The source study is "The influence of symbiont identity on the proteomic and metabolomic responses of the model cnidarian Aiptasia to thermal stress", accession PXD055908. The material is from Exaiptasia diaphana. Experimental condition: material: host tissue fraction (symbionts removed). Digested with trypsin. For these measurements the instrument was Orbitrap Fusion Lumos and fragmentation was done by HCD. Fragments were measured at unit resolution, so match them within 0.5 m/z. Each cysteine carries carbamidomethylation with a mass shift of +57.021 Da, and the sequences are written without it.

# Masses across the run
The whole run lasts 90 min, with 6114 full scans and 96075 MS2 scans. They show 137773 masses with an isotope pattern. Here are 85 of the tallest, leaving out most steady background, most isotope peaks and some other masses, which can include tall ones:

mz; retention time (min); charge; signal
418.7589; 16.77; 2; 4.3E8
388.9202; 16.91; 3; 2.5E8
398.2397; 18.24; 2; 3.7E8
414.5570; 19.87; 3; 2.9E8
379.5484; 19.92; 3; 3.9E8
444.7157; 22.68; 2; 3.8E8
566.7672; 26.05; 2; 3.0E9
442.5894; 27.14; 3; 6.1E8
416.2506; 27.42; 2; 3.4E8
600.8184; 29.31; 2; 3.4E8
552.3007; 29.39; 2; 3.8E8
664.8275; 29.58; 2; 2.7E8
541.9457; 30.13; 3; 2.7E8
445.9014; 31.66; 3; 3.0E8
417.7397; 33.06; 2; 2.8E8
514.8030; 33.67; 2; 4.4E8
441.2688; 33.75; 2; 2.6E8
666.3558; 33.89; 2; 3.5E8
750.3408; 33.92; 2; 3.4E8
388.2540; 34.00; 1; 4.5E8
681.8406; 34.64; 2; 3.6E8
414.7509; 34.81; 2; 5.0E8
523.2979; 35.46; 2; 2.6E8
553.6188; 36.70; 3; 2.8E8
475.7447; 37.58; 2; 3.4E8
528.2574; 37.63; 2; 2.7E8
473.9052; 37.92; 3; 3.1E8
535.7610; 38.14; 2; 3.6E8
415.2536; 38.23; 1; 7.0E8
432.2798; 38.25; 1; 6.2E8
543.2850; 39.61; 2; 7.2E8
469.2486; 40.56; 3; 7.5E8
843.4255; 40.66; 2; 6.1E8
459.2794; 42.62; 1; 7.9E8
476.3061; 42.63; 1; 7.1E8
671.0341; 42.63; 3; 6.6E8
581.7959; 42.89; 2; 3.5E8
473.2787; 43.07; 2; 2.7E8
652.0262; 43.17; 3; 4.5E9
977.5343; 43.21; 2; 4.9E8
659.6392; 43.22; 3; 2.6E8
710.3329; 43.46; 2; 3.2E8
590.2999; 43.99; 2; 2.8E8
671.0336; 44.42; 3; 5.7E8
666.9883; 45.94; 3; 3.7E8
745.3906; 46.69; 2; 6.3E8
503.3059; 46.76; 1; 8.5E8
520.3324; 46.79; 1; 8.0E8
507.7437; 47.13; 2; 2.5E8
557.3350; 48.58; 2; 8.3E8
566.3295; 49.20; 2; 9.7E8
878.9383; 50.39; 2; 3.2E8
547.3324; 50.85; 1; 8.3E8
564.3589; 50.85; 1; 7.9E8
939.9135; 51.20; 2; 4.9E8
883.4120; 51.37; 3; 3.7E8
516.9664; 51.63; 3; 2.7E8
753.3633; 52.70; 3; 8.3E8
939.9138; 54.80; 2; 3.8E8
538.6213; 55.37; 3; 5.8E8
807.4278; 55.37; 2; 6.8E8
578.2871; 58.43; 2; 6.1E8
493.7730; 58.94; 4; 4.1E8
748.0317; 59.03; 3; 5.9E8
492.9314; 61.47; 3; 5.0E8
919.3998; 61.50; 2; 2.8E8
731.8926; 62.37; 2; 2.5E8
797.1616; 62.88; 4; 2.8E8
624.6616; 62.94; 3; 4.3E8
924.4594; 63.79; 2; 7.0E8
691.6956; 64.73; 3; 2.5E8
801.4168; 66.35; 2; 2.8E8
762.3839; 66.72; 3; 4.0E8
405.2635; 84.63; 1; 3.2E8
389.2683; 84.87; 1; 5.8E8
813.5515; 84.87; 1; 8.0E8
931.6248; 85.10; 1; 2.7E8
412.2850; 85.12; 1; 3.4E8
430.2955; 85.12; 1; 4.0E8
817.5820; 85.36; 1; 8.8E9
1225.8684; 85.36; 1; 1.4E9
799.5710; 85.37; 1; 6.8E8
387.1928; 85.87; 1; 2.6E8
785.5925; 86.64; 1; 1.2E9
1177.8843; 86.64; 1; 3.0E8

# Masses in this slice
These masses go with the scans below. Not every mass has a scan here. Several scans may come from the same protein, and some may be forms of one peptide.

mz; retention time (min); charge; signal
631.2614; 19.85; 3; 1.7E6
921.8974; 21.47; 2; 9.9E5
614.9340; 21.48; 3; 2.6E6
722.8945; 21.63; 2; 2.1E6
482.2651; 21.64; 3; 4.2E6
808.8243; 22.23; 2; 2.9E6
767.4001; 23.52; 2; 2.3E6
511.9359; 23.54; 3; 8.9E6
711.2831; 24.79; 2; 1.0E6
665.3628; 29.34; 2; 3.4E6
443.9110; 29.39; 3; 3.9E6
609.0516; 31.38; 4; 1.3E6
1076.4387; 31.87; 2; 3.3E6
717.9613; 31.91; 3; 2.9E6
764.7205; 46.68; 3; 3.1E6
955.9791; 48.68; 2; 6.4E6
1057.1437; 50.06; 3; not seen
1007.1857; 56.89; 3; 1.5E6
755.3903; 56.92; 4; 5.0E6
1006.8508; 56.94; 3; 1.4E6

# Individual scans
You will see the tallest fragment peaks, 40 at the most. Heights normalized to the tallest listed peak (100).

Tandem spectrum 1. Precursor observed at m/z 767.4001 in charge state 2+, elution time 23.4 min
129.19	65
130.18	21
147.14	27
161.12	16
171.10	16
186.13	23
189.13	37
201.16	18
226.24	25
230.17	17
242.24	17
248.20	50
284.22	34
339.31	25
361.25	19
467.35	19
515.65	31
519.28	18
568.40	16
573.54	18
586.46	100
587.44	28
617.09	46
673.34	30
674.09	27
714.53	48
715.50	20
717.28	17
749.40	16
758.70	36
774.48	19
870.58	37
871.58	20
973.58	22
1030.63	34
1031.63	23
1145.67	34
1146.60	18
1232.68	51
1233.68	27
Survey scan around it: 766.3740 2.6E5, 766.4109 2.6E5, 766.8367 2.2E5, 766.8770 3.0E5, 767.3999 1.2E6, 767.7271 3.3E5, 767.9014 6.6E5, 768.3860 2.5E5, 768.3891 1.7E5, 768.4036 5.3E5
Putative IDs:
1. TSLSDCGVKPQITK [very strong]
Protein: Sushi, von Willebrand factor type A, EGF and pentraxin domain-containing protein 1-like (A0A913XCR5)
Fragment annotation: 147.14 = y1; 248.20 = y2; 361.25 = y3; 586.46 = y5; 714.53 = y6; 870.58 = y8; 1030.63 = y9; 515.65 = y9++; 1145.67 = y10; 573.54 = y10++; 1232.68 = y11; 617.09 = y11++; 673.34 = y12++; 189.13 = b2; 129.19 = y1-H2O; 230.17 = y2-H2O; 568.40 = y5-H2O; 171.10 = b2-H2O; 284.22 = b3-H2O; 161.12 = a2; 758.70 = parent-H2O++; 587.44 = y5 13C; 715.50 = y6 13C; 871.58 = y8 13C; 1031.63 = y9 13C; 1146.60 = y10 13C; 1233.68 = y11 13C

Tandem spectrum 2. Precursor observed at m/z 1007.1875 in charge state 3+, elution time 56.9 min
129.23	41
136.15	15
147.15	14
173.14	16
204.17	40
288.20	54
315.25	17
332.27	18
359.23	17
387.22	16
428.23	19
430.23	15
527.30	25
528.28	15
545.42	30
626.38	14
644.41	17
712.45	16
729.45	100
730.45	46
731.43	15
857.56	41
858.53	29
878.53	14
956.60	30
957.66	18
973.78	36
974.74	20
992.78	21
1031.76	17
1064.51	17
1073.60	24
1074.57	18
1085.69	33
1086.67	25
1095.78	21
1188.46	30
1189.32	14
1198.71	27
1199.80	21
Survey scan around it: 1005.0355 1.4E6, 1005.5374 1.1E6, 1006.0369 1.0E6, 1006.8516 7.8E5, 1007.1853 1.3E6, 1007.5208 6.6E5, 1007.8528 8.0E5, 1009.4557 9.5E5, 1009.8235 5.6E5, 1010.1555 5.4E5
Putative IDs:
1. TADVSAVWKDPTYTGDILEVKPSNVNAK as its M+1 isotope [moderate]
2. TADVSAVWKDPTYTGDILEVKPSN[+0.9840]VNAK [very weak]
Protein: Sushi, von Willebrand factor type A, EGF and pentraxin domain-containing protein 1-like (A0A913XCR5)
Fragment annotation (top candidate): 147.15 = y1; 332.27 = y3; 545.42 = y5; 729.45 = y7; 857.56 = y8; 956.60 = y9; 1085.69 = y10; 1198.71 = y11; 973.78 = y18++; 1188.46 = y21++; 878.53 = y24+++; 173.14 = b2; 288.20 = b3; 387.22 = b4; 644.41 = b7; 1073.60 = b10; 129.23 = y1-H2O; 315.25 = y3-NH3; 712.45 = y7-NH3; 626.38 = b7-H2O; 359.23 = a4; 527.30 = b6-H2O or y5-H2O; 136.15 = imm Y; 730.45 = y7 13C; 858.53 = y8 13C; 957.66 = y9 13C; 1074.57 = b10 13C; 1086.67 = y10 13C; 1199.80 = y11 13C

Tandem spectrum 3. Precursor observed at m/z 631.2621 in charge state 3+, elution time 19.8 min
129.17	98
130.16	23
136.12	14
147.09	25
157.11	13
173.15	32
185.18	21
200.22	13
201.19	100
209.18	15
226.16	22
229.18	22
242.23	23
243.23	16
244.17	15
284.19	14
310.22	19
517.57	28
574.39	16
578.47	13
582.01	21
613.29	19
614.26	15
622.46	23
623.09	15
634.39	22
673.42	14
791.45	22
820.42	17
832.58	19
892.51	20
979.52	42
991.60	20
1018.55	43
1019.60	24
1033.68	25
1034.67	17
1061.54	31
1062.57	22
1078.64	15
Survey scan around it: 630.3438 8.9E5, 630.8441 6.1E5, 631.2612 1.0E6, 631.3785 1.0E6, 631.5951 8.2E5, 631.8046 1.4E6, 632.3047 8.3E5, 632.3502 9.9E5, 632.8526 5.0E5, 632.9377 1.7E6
Putative IDs:
1. DINECLSSNHHCDYK [moderate]
Protein: Sushi, von Willebrand factor type A, EGF and pentraxin domain-containing protein 1-like (A0A913XCR5), if the peptide is right
Fragment annotation: 147.09 = y1; 310.22 = y2; 574.39 = y9++; 229.18 = b2; 129.17 = y1-H2O; 201.19 = a2; 517.57 = b9++ or y12+++; 832.58 = y13++ or b7; 136.12 = imm Y

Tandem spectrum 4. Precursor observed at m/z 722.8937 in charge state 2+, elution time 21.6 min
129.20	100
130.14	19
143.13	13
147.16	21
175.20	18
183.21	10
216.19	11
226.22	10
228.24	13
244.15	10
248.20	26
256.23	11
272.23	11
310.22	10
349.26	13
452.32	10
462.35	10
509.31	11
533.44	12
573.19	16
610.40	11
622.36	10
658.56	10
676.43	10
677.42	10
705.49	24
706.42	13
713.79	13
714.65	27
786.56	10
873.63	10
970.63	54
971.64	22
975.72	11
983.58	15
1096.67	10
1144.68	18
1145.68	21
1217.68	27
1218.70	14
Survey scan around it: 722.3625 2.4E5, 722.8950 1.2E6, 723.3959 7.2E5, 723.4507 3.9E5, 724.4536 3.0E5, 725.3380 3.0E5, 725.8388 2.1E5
Putative IDs:
1. KVSCPSGPVALTTK [very strong]
Protein: Sushi, von Willebrand factor type A, EGF and pentraxin domain-containing protein 1-like (A0A913XCR5)
Fragment annotation: 147.16 = y1; 248.20 = y2; 349.26 = y3; 462.35 = y4; 533.44 = y5; 786.56 = y8; 873.63 = y9; 970.63 = y10; 1217.68 = y12; 228.24 = b2; 983.58 = b10; 1096.67 = b11; 129.20 = y1-H2O; 713.79 = parent-H2O++; 971.64 = y10 13C; 1218.70 = y12 13C

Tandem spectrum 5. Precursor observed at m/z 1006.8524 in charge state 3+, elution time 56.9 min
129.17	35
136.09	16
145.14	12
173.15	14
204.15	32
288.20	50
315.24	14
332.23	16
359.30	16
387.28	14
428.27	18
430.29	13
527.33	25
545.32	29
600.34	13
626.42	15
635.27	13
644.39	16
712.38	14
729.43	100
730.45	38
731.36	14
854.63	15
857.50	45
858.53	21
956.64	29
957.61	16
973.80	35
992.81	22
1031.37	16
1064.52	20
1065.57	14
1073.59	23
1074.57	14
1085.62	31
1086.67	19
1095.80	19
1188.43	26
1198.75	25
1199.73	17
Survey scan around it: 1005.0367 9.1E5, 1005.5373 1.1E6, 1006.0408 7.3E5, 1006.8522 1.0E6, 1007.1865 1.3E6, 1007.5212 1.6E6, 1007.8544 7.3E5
Putative IDs:
1. TADVSAVWKDPTYTGDILEVKPSNVNAK [very strong]
Protein: Sushi, von Willebrand factor type A, EGF and pentraxin domain-containing protein 1-like (A0A913XCR5)
Fragment annotation: 332.23 = y3; 729.43 = y7; 857.50 = y8; 956.64 = y9; 1085.62 = y10; 1198.75 = y11; 600.34 = y11++; 973.80 = y18++; 1031.37 = y19++; 1188.43 = y21++; 173.15 = b2; 288.20 = b3; 387.28 = b4; 644.39 = b7; 1073.59 = b10; 854.63 = b16++; 129.17 = y1-H2O; 315.24 = y3-NH3; 712.38 = y7-NH3; 626.42 = b7-H2O; 145.14 = a2; 527.33 = b6-H2O or y5-H2O; 545.32 = y5 or b6; 136.09 = imm Y; 730.45 = y7 13C; 858.53 = y8 13C; 957.61 = y9 13C; 1074.57 = b10 13C; 1086.67 = y10 13C; 1199.73 = y11 13C

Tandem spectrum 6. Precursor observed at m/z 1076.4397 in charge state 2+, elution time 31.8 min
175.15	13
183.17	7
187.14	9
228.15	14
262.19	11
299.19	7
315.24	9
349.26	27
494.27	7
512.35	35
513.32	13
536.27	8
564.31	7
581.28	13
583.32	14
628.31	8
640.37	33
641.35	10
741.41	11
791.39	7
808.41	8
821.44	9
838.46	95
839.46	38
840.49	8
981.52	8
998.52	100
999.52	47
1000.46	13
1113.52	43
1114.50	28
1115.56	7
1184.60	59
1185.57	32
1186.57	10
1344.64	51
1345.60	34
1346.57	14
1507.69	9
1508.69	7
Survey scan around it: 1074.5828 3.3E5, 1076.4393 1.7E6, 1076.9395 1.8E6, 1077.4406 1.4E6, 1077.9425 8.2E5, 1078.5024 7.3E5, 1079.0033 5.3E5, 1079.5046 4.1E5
Putative IDs:
1. GAVSTDNYCADCPTGAYSSR [very strong]
Protein: Sushi, von Willebrand factor type A, EGF and pentraxin domain-containing protein 1-like (A0A913XCR5)
Fragment annotation: 175.15 = y1; 262.19 = y2; 349.26 = y3; 512.35 = y4; 583.32 = y5; 640.37 = y6; 741.41 = y7; 838.46 = y8; 998.52 = y9; 1113.52 = y10; 1184.60 = y11; 1344.64 = y12; 1507.69 = y13; 228.15 = b3; 315.24 = b4; 808.41 = b8; 494.27 = y4-H2O; 821.44 = y8-NH3; 981.52 = y9-NH3; 628.31 = b7-NH3; 791.39 = b8-NH3; 641.35 = y6 13C; 839.46 = y8 13C; 999.52 = y9 13C; 1114.50 = y10 13C; 1185.57 = y11 13C; 1345.60 = y12 13C; 1508.69 = y13 13C

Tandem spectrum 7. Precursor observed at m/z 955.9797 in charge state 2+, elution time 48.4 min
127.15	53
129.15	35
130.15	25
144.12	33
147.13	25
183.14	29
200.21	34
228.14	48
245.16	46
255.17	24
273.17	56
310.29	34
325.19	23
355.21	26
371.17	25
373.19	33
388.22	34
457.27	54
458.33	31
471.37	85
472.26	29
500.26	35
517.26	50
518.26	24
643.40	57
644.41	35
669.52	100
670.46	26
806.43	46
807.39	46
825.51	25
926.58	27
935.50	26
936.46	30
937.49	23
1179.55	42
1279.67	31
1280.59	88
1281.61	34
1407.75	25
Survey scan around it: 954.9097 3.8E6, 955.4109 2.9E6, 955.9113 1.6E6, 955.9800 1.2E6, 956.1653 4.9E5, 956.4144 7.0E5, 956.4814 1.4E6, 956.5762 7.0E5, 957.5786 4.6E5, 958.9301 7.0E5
Putative IDs:
1. TTTSISCYATGVPTPNIK [strong]
Protein: Sushi, von Willebrand factor type A, EGF and pentraxin domain-containing protein 1-like (A0A913XCR5)
Fragment annotation: 147.13 = y1; 471.37 = y4; 669.52 = y6; 825.51 = y8; 926.58 = y9; 1407.75 = y13; 129.15 = y1-H2O; 373.19 = b4-H2O; 472.26 = y4 13C; 670.46 = y6 13C

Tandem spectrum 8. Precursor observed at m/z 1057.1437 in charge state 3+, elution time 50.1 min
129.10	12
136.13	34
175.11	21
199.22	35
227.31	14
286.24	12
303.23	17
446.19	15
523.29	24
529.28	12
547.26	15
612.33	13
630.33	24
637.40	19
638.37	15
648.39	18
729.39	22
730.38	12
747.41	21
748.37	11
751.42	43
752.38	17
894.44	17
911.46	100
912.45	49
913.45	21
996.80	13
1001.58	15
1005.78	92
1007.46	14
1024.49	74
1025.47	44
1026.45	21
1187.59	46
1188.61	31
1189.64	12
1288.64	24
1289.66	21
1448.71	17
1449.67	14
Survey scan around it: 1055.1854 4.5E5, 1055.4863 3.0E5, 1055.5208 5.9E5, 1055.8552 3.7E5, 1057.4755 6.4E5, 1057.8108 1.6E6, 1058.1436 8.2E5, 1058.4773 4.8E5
Putative IDs:
1. LIPSTCTTVGNTYQGQCTYLCNNGYQR [strong]
Protein: Sushi, von Willebrand factor type A, EGF and pentraxin domain-containing protein 1-like (A0A913XCR5)
Fragment annotation: 175.11 = y1; 303.23 = y2; 523.29 = y4; 637.40 = y5; 751.42 = y6; 911.46 = y7; 1024.49 = y8; 1187.59 = y9; 1288.64 = y10; 1448.71 = y11; 227.31 = b2; 286.24 = y2-NH3; 894.44 = y7-NH3; 1007.46 = y8-NH3; 199.22 = a2; 136.13 = imm Y; 752.38 = y6 13C; 912.45 = y7 13C; 1025.47 = y8 13C; 1188.61 = y9 13C; 1289.66 = y10 13C; 1449.67 = y11 13C

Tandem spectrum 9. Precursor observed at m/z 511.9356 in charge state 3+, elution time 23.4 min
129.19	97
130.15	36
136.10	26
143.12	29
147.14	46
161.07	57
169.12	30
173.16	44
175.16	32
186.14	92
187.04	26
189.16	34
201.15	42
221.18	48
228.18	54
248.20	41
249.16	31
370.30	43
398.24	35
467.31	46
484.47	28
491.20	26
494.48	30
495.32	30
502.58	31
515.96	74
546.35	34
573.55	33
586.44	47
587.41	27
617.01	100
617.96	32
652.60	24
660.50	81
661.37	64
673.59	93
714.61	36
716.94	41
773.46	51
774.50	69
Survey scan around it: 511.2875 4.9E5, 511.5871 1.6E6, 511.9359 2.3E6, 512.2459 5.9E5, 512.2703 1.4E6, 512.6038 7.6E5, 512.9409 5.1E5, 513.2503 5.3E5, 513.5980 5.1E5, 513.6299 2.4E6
The same neutral mass as scan 1, at another charge and at about the same time. Recurring here: that scan's y1, y2, y5, y6, y9++, y10++, y11++ and y12++.
Putative IDs:
1. TSLSDCGVKPQITK [very strong]
Protein: Sushi, von Willebrand factor type A, EGF and pentraxin domain-containing protein 1-like (A0A913XCR5)
Fragment annotation: 147.14 = y1; 248.20 = y2; 586.44 = y5; 714.61 = y6; 515.96 = y9++; 573.55 = y10++; 617.01 = y11++; 673.59 = y12++; 716.94 = y13++; 189.16 = b2; 129.19 = y1-H2O; 161.07 = a2

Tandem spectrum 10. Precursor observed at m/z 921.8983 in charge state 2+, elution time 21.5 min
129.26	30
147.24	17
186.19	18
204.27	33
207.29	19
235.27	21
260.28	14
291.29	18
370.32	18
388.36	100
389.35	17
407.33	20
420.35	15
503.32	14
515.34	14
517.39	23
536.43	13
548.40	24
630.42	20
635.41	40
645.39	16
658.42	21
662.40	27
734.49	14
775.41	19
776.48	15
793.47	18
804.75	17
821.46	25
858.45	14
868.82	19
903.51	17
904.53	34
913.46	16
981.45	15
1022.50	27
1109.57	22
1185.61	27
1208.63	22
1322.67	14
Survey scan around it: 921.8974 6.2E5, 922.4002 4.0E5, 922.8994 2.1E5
Putative IDs:
1. SFGQTHYCQVSCPSGK [very strong]
Protein: Sushi, von Willebrand factor type A, EGF and pentraxin domain-containing protein 1-like (A0A913XCR5)
Fragment annotation: 147.24 = y1; 204.27 = y2; 291.29 = y3; 388.36 = y4; 548.40 = y5; 635.41 = y6; 734.49 = y7; 1022.50 = y9; 1185.61 = y10; 1322.67 = y11; 235.27 = b2; 420.35 = b4; 658.42 = b6; 821.46 = b7; 981.45 = b8; 1109.57 = b9; 1208.63 = b10; 129.26 = y1-H2O; 186.19 = y2-H2O; 370.32 = y4-H2O; 503.32 = b5-H2O; 207.29 = a2; 630.42 = a6; 793.47 = a7; 389.35 = y4 13C

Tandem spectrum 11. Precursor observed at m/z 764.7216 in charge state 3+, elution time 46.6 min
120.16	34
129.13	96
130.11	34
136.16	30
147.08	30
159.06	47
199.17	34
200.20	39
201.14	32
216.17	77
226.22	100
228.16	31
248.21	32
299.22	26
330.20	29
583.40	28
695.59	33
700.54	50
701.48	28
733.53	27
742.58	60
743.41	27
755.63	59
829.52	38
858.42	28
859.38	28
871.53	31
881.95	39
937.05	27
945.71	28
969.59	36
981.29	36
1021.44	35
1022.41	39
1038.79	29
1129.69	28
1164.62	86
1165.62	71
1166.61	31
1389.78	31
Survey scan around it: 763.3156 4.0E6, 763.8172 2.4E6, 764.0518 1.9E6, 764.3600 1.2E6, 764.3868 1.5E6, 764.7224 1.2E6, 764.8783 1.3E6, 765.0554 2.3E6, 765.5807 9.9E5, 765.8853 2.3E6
Putative IDs:
1. TNNAQVSWPKPTFSDNVGVTK as its M+2 isotope [strong]
Protein: Sushi, von Willebrand factor type A, EGF and pentraxin domain-containing protein 1-like (A0A913XCR5)
Fragment annotation: 147.08 = y1; 248.21 = y2; 1164.62 = y11; 1389.78 = y13; 695.59 = y13++; 881.95 = y16++; 945.71 = y17++; 981.29 = y18++; 216.17 = b2; 330.20 = b3; 1022.41 = b19++; 129.13 = y1-H2O; 120.16 = imm F; 159.06 = imm W; 1165.62 = y11 13C

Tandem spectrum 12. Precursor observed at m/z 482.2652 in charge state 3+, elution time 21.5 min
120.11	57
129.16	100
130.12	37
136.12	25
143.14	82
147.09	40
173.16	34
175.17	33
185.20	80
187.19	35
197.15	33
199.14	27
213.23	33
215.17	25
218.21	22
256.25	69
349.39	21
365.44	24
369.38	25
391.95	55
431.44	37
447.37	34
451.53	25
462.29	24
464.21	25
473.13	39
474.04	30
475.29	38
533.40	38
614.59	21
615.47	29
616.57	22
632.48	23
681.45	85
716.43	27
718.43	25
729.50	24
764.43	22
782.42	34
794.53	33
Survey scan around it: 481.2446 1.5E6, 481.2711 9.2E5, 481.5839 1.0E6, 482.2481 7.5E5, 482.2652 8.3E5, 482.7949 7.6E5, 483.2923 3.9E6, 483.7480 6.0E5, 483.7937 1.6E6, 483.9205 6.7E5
Same neutral mass as scan 4, in a different charge state and at about the same time. Shared peaks include that scan's y1, y3, y4 and y5.
Putative IDs:
1. KVSCPSGPVALTTK [very strong]
Protein: Sushi, von Willebrand factor type A, EGF and pentraxin domain-containing protein 1-like (A0A913XCR5)
Fragment annotation: 147.09 = y1; 349.39 = y3; 175.17 = y3++; 462.29 = y4; 533.40 = y5; 632.48 = y6; 729.50 = y7; 365.44 = y7++; 475.29 = b4; 716.43 = b7; 129.16 = y1-H2O; 615.47 = y6-NH3

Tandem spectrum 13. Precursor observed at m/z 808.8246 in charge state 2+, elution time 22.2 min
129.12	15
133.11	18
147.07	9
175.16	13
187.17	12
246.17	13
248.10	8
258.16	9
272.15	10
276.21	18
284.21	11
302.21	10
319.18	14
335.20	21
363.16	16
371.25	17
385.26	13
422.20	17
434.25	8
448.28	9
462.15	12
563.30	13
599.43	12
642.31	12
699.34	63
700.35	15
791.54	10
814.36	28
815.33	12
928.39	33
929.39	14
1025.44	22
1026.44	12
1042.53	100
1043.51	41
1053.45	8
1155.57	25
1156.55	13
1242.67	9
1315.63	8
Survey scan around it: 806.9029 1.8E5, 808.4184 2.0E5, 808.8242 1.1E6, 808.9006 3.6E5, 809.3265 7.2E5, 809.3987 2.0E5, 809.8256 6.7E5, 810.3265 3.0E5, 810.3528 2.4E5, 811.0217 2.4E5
Putative IDs:
1. VSDCINNDGGYSCR [very strong]
Protein: Sushi, von Willebrand factor type A, EGF and pentraxin domain-containing protein 1-like (A0A913XCR5)
Fragment annotation: 175.16 = y1; 335.20 = y2; 422.20 = y3; 642.31 = y5; 699.34 = y6; 814.36 = y7; 928.39 = y8; 1042.53 = y9; 1155.57 = y10; 1315.63 = y11; 187.17 = b2; 302.21 = b3; 462.15 = b4; 1025.44 = y9-NH3; 284.21 = b3-H2O; 434.25 = a4; 700.35 = y6 13C; 815.33 = y7 13C; 929.39 = y8 13C; 1026.44 = y9-NH3 13C; 1043.51 = y9 13C; 1156.55 = y10 13C

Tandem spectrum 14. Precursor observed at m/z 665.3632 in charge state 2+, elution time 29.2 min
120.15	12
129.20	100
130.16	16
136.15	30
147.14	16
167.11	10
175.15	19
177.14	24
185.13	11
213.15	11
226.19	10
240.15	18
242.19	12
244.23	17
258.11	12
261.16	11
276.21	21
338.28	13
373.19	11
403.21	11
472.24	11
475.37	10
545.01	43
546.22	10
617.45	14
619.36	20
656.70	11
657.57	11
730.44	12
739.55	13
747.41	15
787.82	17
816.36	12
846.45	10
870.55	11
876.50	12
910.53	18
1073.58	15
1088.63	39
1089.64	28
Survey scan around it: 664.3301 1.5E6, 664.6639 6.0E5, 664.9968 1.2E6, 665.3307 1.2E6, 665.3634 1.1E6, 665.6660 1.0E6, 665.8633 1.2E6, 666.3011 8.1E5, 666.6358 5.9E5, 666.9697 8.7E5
Putative IDs:
1. KIPDCVAATLNK [very strong]
Protein: Sushi, von Willebrand factor type A, EGF and pentraxin domain-containing protein 1-like (A0A913XCR5)
Fragment annotation: 147.14 = y1; 261.16 = y2; 475.37 = y4; 617.45 = y6; 876.50 = y8; 1088.63 = y10; 545.01 = y10++; 242.19 = b2; 129.20 = y1-H2O; 244.23 = y2-NH3; 656.70 = parent-H2O++; 1089.64 = y10 13C

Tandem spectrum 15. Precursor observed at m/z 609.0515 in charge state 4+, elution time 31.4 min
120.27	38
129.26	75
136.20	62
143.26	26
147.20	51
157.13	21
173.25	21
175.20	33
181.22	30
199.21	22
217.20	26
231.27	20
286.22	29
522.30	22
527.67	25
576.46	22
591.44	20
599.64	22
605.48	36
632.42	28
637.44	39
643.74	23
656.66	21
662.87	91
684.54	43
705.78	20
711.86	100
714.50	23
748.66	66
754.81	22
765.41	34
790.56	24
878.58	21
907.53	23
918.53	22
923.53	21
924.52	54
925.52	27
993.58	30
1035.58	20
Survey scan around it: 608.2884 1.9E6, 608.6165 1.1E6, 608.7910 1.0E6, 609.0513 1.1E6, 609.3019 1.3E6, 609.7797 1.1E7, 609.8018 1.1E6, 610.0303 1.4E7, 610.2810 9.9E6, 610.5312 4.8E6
Putative IDs: unassigned

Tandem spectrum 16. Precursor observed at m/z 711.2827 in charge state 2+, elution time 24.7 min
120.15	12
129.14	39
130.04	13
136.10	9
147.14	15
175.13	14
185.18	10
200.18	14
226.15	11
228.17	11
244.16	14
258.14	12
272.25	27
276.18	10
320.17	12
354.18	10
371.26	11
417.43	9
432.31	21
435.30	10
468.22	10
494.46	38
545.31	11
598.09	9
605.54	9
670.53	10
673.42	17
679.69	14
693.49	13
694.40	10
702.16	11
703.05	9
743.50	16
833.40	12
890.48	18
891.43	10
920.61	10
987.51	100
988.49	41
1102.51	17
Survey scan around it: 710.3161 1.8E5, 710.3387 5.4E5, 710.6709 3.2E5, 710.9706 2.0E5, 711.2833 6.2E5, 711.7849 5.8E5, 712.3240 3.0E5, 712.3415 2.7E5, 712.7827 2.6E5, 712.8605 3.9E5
Putative IDs:
1. DGM[+15.9949]DPGCQLCPR [very strong]
Protein: Sushi, von Willebrand factor type A, EGF and pentraxin domain-containing protein 1-like (A0A913XCR5)
Fragment annotation: 175.13 = y1; 272.25 = y2; 432.31 = y3; 545.31 = y4; 673.42 = y5; 833.40 = y6; 417.43 = y6++; 890.48 = y7; 987.51 = y8; 494.46 = y8++; 1102.51 = y9; 320.17 = b3; 435.30 = b4; 702.16 = parent-H2O++; 891.43 = y7 13C; 988.49 = y8 13C

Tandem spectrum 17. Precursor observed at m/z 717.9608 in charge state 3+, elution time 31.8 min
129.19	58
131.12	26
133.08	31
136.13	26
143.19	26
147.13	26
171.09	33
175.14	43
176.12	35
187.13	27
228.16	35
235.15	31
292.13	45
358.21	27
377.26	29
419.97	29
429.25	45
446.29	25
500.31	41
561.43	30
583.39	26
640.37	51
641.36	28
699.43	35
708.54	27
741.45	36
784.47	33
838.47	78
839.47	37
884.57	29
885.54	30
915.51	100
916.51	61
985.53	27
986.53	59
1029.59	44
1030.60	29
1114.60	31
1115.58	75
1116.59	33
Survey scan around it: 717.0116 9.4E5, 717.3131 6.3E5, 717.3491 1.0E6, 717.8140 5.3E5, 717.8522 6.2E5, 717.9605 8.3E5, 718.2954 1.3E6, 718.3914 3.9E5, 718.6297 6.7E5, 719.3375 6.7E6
Same neutral mass as scan 6, in a different charge state and at about the same time. Shared peaks include scan 6's b3, y1, y5, y6, y7 and y8.
Putative IDs:
1. GAVSTDNYCADCPTGAYSSR [strong]
Protein: Sushi, von Willebrand factor type A, EGF and pentraxin domain-containing protein 1-like (A0A913XCR5)
Fragment annotation: 175.14 = y1; 583.39 = y5; 640.37 = y6; 741.45 = y7; 838.47 = y8; 419.97 = y8++; 129.19 = b2; 228.16 = b3; 136.13 = imm Y; 641.36 = y6 13C; 839.47 = y8 13C

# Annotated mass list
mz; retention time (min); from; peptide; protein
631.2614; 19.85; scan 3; DINECLSSNHHCDYK (uncertain); Sushi, von Willebrand factor type A, EGF and pentraxin domain-containing protein 1-like (A0A913XCR5), if the peptide is right
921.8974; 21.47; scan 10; SFGQTHYCQVSCPSGK; Sushi, von Willebrand factor type A, EGF and pentraxin domain-containing protein 1-like (A0A913XCR5)
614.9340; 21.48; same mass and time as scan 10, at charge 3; SFGQTHYCQVSCPSGK; Sushi, von Willebrand factor type A, EGF and pentraxin domain-containing protein 1-like (A0A913XCR5)
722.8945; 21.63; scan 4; KVSCPSGPVALTTK; Sushi, von Willebrand factor type A, EGF and pentraxin domain-containing protein 1-like (A0A913XCR5)
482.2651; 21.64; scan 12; KVSCPSGPVALTTK; Sushi, von Willebrand factor type A, EGF and pentraxin domain-containing protein 1-like (A0A913XCR5)
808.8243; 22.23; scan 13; VSDCINNDGGYSCR; Sushi, von Willebrand factor type A, EGF and pentraxin domain-containing protein 1-like (A0A913XCR5)
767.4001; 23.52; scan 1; TSLSDCGVKPQITK; Sushi, von Willebrand factor type A, EGF and pentraxin domain-containing protein 1-like (A0A913XCR5)
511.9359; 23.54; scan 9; TSLSDCGVKPQITK; Sushi, von Willebrand factor type A, EGF and pentraxin domain-containing protein 1-like (A0A913XCR5)
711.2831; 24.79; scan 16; DGM[+15.9949]DPGCQLCPR; Sushi, von Willebrand factor type A, EGF and pentraxin domain-containing protein 1-like (A0A913XCR5)
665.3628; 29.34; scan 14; KIPDCVAATLNK; Sushi, von Willebrand factor type A, EGF and pentraxin domain-containing protein 1-like (A0A913XCR5)
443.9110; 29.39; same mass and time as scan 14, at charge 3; KIPDCVAATLNK; Sushi, von Willebrand factor type A, EGF and pentraxin domain-containing protein 1-like (A0A913XCR5)
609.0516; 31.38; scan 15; unknown; -
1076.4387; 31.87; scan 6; GAVSTDNYCADCPTGAYSSR; Sushi, von Willebrand factor type A, EGF and pentraxin domain-containing protein 1-like (A0A913XCR5)
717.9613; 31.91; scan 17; GAVSTDNYCADCPTGAYSSR; Sushi, von Willebrand factor type A, EGF and pentraxin domain-containing protein 1-like (A0A913XCR5)
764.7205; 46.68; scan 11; TNNAQVSWPKPTFSDNVGVTK as its M+2 isotope; Sushi, von Willebrand factor type A, EGF and pentraxin domain-containing protein 1-like (A0A913XCR5)
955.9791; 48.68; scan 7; TTTSISCYATGVPTPNIK; Sushi, von Willebrand factor type A, EGF and pentraxin domain-containing protein 1-like (A0A913XCR5)
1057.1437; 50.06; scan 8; LIPSTCTTVGNTYQGQCTYLCNNGYQR; Sushi, von Willebrand factor type A, EGF and pentraxin domain-containing protein 1-like (A0A913XCR5)
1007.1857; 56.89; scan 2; TADVSAVWKDPTYTGDILEVKPSNVNAK as its M+1 isotope (uncertain); Sushi, von Willebrand factor type A, EGF and pentraxin domain-containing protein 1-like (A0A913XCR5)
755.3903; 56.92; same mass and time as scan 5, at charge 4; TADVSAVWKDPTYTGDILEVKPSNVNAK; Sushi, von Willebrand factor type A, EGF and pentraxin domain-containing protein 1-like (A0A913XCR5)
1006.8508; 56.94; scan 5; TADVSAVWKDPTYTGDILEVKPSNVNAK; Sushi, von Willebrand factor type A, EGF and pentraxin domain-containing protein 1-like (A0A913XCR5)

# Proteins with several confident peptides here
- Scans 1, 2, 4, 5, 6, 7, 8, 9, 10, 11, 12, 13, 14, 16 and 17: 11 peptides of Sushi, von Willebrand factor type A, EGF and pentraxin domain-containing protein 1-like (A0A913XCR5). These scans cover residues 279-292, 430-456, 502-529, 566-600, 658-673, 697-708, 724-743, 794-805, 832-845 and 857-874 of its 956 residues. Scan 3 may belong here too.